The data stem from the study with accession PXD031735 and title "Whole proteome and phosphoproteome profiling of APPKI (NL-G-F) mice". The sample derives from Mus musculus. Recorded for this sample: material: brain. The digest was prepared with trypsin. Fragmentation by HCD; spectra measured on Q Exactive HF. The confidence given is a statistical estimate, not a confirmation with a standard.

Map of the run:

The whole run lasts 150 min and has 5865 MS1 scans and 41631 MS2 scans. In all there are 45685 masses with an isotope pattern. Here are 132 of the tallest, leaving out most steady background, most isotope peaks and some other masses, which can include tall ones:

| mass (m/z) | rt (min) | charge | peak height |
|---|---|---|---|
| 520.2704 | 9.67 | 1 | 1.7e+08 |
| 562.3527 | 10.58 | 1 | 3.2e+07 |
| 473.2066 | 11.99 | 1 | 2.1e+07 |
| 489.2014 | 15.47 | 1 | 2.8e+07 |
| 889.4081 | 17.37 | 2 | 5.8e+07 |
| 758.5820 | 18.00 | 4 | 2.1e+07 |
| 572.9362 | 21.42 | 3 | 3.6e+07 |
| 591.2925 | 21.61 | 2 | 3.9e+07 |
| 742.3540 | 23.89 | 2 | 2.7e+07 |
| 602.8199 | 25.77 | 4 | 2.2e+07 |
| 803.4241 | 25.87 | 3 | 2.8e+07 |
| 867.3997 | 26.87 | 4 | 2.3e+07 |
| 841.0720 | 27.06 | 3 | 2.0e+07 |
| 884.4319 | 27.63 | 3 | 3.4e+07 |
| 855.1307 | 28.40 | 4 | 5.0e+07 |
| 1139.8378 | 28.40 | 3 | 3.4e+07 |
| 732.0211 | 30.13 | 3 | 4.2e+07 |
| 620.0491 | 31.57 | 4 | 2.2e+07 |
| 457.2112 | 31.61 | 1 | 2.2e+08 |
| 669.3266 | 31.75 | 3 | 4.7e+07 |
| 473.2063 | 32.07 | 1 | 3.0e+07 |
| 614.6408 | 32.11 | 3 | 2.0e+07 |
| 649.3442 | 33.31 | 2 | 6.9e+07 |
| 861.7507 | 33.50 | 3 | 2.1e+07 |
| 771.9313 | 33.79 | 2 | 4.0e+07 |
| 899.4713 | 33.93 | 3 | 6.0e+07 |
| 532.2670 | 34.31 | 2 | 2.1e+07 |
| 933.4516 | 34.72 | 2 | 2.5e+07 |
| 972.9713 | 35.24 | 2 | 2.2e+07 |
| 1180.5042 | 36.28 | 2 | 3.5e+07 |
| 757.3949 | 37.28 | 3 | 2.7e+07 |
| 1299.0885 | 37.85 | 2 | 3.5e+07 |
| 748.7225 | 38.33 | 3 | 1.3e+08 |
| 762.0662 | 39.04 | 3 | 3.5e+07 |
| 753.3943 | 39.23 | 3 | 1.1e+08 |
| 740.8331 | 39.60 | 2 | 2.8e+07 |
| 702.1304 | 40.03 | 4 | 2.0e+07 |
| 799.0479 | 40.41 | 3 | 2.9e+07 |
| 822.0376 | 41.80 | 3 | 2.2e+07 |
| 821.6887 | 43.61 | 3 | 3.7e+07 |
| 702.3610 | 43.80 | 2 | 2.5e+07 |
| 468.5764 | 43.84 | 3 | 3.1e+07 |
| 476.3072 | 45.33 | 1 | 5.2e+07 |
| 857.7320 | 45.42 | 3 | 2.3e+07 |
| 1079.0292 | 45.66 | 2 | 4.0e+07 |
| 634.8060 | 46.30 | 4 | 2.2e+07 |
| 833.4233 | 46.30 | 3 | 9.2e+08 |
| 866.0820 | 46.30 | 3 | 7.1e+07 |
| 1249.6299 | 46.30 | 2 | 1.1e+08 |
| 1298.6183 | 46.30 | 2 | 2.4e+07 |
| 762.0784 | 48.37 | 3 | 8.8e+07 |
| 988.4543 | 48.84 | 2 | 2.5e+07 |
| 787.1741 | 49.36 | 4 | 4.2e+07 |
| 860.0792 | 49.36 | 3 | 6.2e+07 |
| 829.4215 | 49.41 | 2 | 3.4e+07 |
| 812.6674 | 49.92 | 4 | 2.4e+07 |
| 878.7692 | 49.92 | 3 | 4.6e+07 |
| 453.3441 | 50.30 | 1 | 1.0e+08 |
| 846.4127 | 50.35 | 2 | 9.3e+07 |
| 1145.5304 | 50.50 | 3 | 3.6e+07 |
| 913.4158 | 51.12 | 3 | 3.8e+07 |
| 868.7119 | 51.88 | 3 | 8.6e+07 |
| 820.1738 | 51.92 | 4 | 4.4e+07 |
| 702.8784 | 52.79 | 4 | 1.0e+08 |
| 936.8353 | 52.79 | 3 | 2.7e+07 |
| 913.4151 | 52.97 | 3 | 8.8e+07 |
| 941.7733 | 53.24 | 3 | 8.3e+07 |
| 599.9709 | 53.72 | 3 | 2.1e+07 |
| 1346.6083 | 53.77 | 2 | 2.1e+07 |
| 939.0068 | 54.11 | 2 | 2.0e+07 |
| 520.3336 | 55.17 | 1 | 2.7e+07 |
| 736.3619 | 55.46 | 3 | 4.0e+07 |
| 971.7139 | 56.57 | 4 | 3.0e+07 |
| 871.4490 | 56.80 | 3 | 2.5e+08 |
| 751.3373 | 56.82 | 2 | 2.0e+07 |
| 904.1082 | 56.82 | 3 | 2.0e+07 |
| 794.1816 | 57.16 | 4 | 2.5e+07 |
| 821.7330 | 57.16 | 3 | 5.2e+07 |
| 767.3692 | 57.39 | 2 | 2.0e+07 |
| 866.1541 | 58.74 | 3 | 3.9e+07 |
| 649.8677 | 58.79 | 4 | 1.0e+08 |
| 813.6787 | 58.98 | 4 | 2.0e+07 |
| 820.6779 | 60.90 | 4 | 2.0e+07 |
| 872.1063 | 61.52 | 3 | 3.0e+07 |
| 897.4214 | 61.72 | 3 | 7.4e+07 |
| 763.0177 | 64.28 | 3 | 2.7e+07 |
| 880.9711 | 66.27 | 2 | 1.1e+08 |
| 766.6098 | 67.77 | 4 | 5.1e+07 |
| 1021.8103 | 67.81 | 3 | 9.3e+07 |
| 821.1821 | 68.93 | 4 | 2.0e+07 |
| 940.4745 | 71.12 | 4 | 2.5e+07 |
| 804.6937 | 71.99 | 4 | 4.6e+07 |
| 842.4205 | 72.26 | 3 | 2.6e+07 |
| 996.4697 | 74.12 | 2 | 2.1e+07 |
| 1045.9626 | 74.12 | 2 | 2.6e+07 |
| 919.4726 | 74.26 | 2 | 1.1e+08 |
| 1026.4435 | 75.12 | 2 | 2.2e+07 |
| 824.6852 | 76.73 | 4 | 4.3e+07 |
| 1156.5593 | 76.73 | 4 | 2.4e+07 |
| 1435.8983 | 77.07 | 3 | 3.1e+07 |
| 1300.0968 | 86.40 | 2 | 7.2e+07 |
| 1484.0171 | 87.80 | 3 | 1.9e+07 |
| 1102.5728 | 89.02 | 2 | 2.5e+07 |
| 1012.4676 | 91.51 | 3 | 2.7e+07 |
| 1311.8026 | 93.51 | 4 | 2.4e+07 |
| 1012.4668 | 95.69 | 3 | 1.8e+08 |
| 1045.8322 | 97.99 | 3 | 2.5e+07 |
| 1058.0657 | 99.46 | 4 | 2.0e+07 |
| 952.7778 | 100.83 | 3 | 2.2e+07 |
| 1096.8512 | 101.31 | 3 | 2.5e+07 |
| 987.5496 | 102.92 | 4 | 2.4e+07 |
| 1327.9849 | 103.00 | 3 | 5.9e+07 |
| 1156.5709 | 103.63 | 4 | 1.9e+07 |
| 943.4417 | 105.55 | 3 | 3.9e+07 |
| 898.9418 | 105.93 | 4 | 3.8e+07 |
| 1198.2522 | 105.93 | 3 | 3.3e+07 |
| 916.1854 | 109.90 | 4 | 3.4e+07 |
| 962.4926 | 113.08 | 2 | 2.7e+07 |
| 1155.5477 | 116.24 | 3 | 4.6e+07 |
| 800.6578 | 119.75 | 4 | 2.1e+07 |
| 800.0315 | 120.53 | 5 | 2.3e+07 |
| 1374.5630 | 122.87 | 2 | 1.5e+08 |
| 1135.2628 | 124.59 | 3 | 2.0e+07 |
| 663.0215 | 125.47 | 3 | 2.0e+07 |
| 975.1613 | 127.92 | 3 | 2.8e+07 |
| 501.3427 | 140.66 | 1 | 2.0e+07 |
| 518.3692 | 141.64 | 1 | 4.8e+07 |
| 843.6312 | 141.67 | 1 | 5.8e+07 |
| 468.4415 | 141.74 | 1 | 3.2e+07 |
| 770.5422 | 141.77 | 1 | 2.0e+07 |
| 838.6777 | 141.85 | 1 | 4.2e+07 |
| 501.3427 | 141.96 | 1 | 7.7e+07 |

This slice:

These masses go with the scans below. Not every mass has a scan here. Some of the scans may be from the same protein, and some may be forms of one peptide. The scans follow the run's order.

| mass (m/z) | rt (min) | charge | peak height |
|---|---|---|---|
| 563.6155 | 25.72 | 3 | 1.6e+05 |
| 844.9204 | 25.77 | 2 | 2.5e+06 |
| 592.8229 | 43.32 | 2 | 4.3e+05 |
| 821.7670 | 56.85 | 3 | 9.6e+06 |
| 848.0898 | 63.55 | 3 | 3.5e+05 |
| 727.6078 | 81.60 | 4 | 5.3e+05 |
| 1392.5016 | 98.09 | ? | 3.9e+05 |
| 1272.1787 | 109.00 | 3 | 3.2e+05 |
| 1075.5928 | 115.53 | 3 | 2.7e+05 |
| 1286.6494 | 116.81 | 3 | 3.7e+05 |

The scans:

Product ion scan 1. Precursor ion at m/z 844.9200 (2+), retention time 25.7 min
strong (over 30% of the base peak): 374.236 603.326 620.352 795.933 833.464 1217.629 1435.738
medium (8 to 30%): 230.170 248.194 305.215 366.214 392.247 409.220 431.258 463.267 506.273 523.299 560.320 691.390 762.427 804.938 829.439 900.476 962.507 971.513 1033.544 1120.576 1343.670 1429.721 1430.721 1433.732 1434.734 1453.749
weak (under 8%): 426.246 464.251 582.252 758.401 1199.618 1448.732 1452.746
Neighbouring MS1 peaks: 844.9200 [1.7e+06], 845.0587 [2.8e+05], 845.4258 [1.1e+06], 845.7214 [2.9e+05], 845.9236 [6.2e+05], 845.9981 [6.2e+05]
Explained peaks: 426.246: y4; 523.299: y5; 620.352: y6; 691.390: y7; 762.427: y8; 833.464: y9; 962.507: y10; 1033.544: y11; 1120.576: y12; 1217.629: y13; 409.220: y4-NH3; 506.273: y5-NH3; 603.326: y6-NH3; 1199.618: y13-H2O; 758.401: b5-H3PO4; 829.439: b6-H3PO4; 900.476: b7-H3PO4; 971.513: b8-H3PO4; 795.933: parent-H3PO4^2+; 305.215: whole tag
Call: (tmtpro)-S(ph)PSAEAAAPPPGPR
Estimated confidence: 0.99
From: G protein-regulated inducer of neurite outgrowth 1 (Gprin1, Q3UNH4)

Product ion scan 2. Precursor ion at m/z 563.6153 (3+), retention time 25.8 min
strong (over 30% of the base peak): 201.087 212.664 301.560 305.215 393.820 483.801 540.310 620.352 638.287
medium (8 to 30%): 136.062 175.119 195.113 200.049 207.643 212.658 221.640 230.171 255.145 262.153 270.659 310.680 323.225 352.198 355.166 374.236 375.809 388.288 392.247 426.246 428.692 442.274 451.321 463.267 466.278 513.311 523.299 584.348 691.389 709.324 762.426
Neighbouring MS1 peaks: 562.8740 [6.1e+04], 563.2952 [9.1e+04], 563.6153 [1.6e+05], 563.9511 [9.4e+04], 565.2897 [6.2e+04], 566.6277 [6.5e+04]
Same neutral mass as scan 1, at another charge and at about the same time. Recurring here: scan 1's y4, y5, y6, y7 and y8.
Explained peaks: 175.119: y1; 426.246: y4; 523.299: y5; 262.153: y5^2+; 620.352: y6; 310.680: y6^2+; 691.389: y7; 762.426: y8; 255.145: y2-NH3; 638.287: b3-H2O; 709.324: b4-H2O; 305.215: whole tag
Call: (tmtpro)-S(ph)PSAEAAAPPPGPR
Estimated confidence: 0.80
Alternative assignments: (tmtpro)-SPS(ph)AEAAAPPPGPR 0.10
Localization is not certain.
From: G protein-regulated inducer of neurite outgrowth 1 (Gprin1, Q3UNH4)

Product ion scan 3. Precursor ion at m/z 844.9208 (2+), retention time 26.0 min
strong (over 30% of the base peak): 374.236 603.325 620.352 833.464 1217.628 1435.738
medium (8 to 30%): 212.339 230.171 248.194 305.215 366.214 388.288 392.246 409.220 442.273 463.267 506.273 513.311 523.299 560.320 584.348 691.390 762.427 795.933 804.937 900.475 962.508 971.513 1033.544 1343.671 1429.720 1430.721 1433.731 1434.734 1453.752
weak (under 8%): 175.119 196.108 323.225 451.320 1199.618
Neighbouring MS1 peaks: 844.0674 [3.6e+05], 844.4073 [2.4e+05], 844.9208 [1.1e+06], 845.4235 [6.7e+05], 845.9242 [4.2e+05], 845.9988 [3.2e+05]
The same precursor as scan 1 and at about the same time. Recurring here: that scan's y5, y6, y7, y8, y9, y10, y11 and y13.
Explained peaks: 175.119: y1; 523.299: y5; 620.352: y6; 691.390: y7; 762.427: y8; 833.464: y9; 962.508: y10; 1033.544: y11; 1217.628: y13; 409.220: y4-NH3; 506.273: y5-NH3; 603.325: y6-NH3; 1199.618: y13-H2O; 900.475: b7-H3PO4; 971.513: b8-H3PO4; 795.933: parent-H3PO4^2+; 305.215: whole tag
Call: (tmtpro)-S(ph)PSAEAAAPPPGPR
Estimated confidence: 0.98
From: G protein-regulated inducer of neurite outgrowth 1 (Gprin1, Q3UNH4)

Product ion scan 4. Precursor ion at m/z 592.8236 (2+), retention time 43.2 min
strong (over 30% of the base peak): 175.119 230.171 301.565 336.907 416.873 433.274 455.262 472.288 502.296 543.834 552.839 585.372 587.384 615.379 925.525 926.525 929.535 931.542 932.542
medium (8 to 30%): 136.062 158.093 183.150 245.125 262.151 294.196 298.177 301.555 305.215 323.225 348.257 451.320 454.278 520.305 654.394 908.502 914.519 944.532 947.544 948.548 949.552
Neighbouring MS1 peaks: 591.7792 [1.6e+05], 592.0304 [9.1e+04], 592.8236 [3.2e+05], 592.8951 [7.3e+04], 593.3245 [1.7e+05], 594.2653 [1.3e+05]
Explained peaks: 175.119: y1; 262.151: y2; 472.288: y4; 585.372: y5; 433.274: b1; 158.093: y1-NH3; 245.125: y2-NH3; 454.278: y4-H2O; 455.262: y4-NH3; 654.394: y6-H3PO4; 502.296: b2-H3PO4; 615.379: b3-H3PO4; 543.834: parent-H3PO4^2+; 298.177: internal-PLS; 305.215: whole tag
Call: (tmtpro)-QS(ph)LPLSR
Estimated confidence: 0.99
From: SRC kinase signaling inhibitor 1 (Srcin1, Q9QWI6)

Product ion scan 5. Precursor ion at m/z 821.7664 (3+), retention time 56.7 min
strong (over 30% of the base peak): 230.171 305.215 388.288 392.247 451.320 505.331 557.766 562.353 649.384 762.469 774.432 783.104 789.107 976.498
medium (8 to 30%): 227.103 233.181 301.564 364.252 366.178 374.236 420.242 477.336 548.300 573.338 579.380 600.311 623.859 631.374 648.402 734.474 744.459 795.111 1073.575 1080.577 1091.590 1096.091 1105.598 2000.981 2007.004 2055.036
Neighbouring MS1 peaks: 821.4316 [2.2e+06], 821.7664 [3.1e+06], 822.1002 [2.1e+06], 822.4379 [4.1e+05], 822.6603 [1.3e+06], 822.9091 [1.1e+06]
Explained peaks: 451.320: y1; 579.380: y2; 392.247: b1; 505.331: b2; 562.353: b3; 649.384: b4; 762.469: b5; 648.402: y3-H3PO4; 631.374: b4-H2O; 744.459: b5-H2O; 364.252: a1; 477.336: a2; 734.474: a5; 227.103: internal-PE; 305.215: whole tag
Call: (tmtpro)-SIGSLPEREPSASTS(ph)QK(tmtpro) picked at isotope +1
Estimated confidence: 0.75
Alternative assignments: (tmtpro)-SIGSLPEREPSAST(ph)SQK(tmtpro) picked at isotope +1 0.10; (tmtpro)-SIGSLPEREPSAS(ph)TSQK(tmtpro) picked at isotope +1 0.10
Localization is not certain.
From: G protein-regulated inducer of neurite outgrowth 1 (Gprin1, Q3UNH4)

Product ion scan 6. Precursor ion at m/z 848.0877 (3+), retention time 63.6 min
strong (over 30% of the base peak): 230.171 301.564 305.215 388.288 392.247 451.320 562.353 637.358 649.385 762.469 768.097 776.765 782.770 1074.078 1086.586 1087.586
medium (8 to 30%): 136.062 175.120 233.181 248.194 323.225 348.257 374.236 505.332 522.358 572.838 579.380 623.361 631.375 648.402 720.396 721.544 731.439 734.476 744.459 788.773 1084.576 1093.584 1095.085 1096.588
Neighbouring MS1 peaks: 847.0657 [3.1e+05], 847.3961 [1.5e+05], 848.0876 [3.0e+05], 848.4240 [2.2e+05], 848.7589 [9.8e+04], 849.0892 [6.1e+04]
Explained peaks: 451.320: y1; 579.380: y2; 392.247: b1; 505.332: b2; 562.353: b3; 649.385: b4; 762.469: b5; 572.838: b8^2+; 637.358: b9^2+; 648.402: y3-H3PO4; 631.375: b4-H2O; 744.459: b5-H2O; 720.396: b11-H3PO4^2+; 734.476: a5; 305.215: whole tag
Call: (tmtpro)-SIGSLPEREPS(ph)ASTS(ph)QK(tmtpro)
Estimated confidence: 0.80
Alternative assignments: (tmtpro)-SIGSLPEREPSAST(ph)S(ph)QK(tmtpro) 0.05; (tmtpro)-SIGSLPEREPSAS(ph)TS(ph)QK(tmtpro) 0.05
Localization is not certain.
From: G protein-regulated inducer of neurite outgrowth 1 (Gprin1, Q3UNH4)

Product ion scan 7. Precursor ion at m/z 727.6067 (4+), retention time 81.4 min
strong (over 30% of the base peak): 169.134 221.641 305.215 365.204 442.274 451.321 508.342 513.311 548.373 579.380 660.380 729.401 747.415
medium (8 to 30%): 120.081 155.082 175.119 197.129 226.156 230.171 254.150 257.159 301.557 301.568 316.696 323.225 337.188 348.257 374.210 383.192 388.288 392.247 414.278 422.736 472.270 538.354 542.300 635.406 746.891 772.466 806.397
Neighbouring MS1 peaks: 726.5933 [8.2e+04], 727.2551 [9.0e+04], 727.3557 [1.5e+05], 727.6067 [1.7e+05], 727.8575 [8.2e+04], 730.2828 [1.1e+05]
Explained peaks: 451.321: y1; 508.342: y2; 579.380: y3; 392.247: b1; 305.215: whole tag
Call: (tmtpro)-STSDNREEAEATPETEM(ox)EAGK(tmtpro) picked at isotope +1
Estimated confidence: 0.35

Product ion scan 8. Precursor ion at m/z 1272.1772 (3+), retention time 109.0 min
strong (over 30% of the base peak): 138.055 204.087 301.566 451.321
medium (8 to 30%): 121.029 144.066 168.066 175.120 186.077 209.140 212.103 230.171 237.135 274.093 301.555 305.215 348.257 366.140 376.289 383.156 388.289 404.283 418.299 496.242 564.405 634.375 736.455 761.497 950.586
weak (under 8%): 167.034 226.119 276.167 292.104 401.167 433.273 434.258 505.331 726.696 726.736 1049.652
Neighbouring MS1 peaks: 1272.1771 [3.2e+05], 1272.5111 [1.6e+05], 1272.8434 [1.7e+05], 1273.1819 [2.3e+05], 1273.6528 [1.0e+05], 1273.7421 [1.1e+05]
Explained peaks: 451.321: y1; 564.405: y2; 736.455: y4; 950.586: y6; 1049.652: y7; 404.283: b1; 505.331: b2; 634.375: b3; 376.289: a1; 305.215: whole tag
Call: (tmtpro)-VTET(ph)EDDS(ph)DS(ph)DSDDDEDDVHVTIGDIK(tmtpro)
Estimated confidence: 0.30
Alternative assignments: (tmtpro)-VTET(ph)EDDS(ph)DSDS(ph)DDDEDDVHVTIGDIK(tmtpro) 0.30; (tmtpro)-VTET(ph)EDDSDS(ph)DS(ph)DDDEDDVHVTIGDIK(tmtpro) 0.20; (tmtpro)-VTETEDDS(ph)DS(ph)DS(ph)DDDEDDVHVTIGDIK(tmtpro) 0.05
Localization is not certain.
From: Pre-mRNA 3'-end-processing factor FIP1 (Fip1l1, Q9D824)

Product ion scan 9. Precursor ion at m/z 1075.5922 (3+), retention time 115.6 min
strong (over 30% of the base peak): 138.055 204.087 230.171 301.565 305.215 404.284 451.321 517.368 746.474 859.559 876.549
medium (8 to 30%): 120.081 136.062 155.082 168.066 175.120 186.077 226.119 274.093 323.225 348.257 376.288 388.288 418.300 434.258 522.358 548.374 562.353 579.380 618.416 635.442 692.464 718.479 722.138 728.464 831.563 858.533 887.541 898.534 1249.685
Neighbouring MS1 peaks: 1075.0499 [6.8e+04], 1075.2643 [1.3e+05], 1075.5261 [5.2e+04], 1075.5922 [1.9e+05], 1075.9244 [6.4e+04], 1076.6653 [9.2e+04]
Explained peaks: 451.321: y1; 579.380: y2; 692.464: y3; 876.549: y5; 404.284: b1; 517.368: b2; 618.416: b3; 746.474: b4; 859.559: b5; 562.353: y2-NH3; 858.533: y5-H2O; 887.541: y11-H3PO4^2+; 728.464: b4-H2O; 376.288: a1; 718.479: a4; 831.563: a5; 155.082: internal-PG; 226.119: internal-PGA; 305.215: whole tag
Call: (tmtpro)-VITQIPGATS(ph)PGK(tmtpro)VET(ph)PSLQK(tmtpro) picked at isotope +1
Estimated confidence: 0.75
Alternative assignments: (tmtpro)-VITQIPGAT(ph)SPGK(tmtpro)VET(ph)PSLQK(tmtpro) picked at isotope +1 0.20
Localization is not certain.
From: G protein-regulated inducer of neurite outgrowth 1 (Gprin1, Q3UNH4)

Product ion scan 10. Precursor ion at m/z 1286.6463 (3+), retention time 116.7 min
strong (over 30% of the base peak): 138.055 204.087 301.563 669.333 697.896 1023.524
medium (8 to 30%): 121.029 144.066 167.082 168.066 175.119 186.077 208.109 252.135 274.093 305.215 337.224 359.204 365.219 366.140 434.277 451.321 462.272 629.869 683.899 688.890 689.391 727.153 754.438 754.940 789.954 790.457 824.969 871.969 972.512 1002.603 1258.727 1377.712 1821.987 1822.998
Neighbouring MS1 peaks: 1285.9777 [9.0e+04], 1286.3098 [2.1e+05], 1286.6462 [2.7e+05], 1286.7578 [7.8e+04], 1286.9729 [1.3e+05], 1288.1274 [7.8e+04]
Explained peaks: 175.119: y1; 359.204: y3; 1002.603: b6; 697.896: b10^2+; 754.438: b11^2+; 789.954: b12^2+; 669.333: y7-H3PO4; 1023.524: y11-H3PO4; 1377.712: y15-H3PO4; 688.890: b10-H2O^2+; 1821.987: b15-H3PO4; 252.135: internal-PPG; 365.219: internal-PPGL; 462.272: internal-PPPGL; 305.215: whole tag; 689.391: b10-H2O^2+ isotope; 754.940: b11^2+ isotope; 790.457: b12^2+ isotope; 1822.998: b15-H3PO4 isotope
Call: (tmtpro)-RLNNLSPASHLASSS(ph)PPPGLPSGLPSGLPSGS(ph)PSR picked at isotope +2
Estimated confidence: 0.55
Alternative assignments: (tmtpro)-RLNNLSPASHLASS(ph)SPPPGLPSGLPSGLPSGS(ph)PSR picked at isotope +2 0.10; (tmtpro)-RLNNLSPASHLASSS(ph)PPPGLPSGLPSGLPS(ph)GSPSR picked at isotope +2 0.10; (tmtpro)-RLNNLSPASHLAS(ph)SSPPPGLPSGLPSGLPSGS(ph)PSR picked at isotope +2 0.05
Localization is not certain.
From: SRC kinase signaling inhibitor 1 (Srcin1, Q9QWI6)

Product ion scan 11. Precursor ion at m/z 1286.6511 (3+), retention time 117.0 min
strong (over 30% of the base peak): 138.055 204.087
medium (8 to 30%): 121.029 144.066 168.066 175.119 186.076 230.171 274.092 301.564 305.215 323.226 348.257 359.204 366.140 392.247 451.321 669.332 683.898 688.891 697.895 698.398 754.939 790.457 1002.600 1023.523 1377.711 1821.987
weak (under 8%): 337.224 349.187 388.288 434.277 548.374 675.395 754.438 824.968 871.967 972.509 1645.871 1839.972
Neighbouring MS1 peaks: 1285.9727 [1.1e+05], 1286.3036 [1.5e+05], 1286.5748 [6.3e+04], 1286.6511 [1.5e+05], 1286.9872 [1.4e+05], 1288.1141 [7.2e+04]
Explained peaks: 175.119: y1; 359.204: y3; 1002.600: b6; 697.895: b10^2+; 754.438: b11^2+; 669.332: y7-H3PO4; 1023.523: y11-H3PO4; 1377.711: y15-H3PO4; 688.891: b10-H2O^2+; 1821.987: b15-H3PO4; 349.187: internal-PPPG; 305.215: whole tag; 698.398: b10^2+ isotope; 754.939: b11^2+ isotope
Call: (tmtpro)-RLNNLSPASHLASSS(ph)PPPGLPSGLPSGLPSGS(ph)PSR picked at isotope +2
Estimated confidence: 0.50
Alternative assignments: (tmtpro)-RLNNLSPASHLASS(ph)SPPPGLPSGLPSGLPSGS(ph)PSR picked at isotope +2 0.10; (tmtpro)-RLNNLSPASHLAS(ph)SSPPPGLPSGLPSGLPSGS(ph)PSR picked at isotope +2 0.10; (tmtpro)-RLNNLSPASHLASSS(ph)PPPGLPSGLPSGLPS(ph)GSPSR picked at isotope +2 0.10
Localization is not certain.
From: SRC kinase signaling inhibitor 1 (Srcin1, Q9QWI6), if the peptide is right

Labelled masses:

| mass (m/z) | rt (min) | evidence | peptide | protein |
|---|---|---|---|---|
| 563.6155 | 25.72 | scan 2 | (tmtpro)-S(ph)PSAEAAAPPPGPR (site uncertain) | Gprin1 |
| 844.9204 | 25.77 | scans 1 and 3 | (tmtpro)-S(ph)PSAEAAAPPPGPR | Gprin1 |
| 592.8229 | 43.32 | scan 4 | (tmtpro)-QS(ph)LPLSR | Srcin1 |
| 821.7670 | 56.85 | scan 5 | (tmtpro)-SIGSLPEREPSASTS(ph)QK(tmtpro) picked at isotope +1 (site uncertain) | Gprin1 |
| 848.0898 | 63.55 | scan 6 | (tmtpro)-SIGSLPEREPS(ph)ASTS(ph)QK(tmtpro) (site uncertain) | Gprin1 |
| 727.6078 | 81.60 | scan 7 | (tmtpro)-STSDNREEAEATPETEM(ox)EAGK(tmtpro) picked at isotope +1 (only a guess) | - |
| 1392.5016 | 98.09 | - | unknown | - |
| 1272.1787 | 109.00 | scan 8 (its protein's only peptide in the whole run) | (tmtpro)-VTET(ph)EDDS(ph)DS(ph)DSDDDEDDVHVTIGDIK(tmtpro) (site uncertain) | Fip1l1 (rests on one peptide) |
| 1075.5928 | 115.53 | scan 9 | (tmtpro)-VITQIPGATS(ph)PGK(tmtpro)VET(ph)PSLQK(tmtpro) picked at isotope +1 (site uncertain) | Gprin1 |
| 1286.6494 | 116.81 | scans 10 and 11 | (tmtpro)-RLNNLSPASHLASSS(ph)PPPGLPSGLPSGLPSGS(ph)PSR picked at isotope +2 (site uncertain) | Srcin1 |

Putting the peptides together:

- Scans 1, 2, 3, 5, 6 and 9: 3 peptides of G protein-regulated inducer of neurite outgrowth 1 (Gprin1, Q3UNH4). These scans cover residues 567-587, 665-681 and 691-704 of its 932 residues.
- Scans 4 and 10: 2 peptides of SRC kinase signaling inhibitor 1 (Srcin1, Q9QWI6). These scans cover residues 232-238 and 361-395 of its 1250 residues. Scan 11 may belong here too.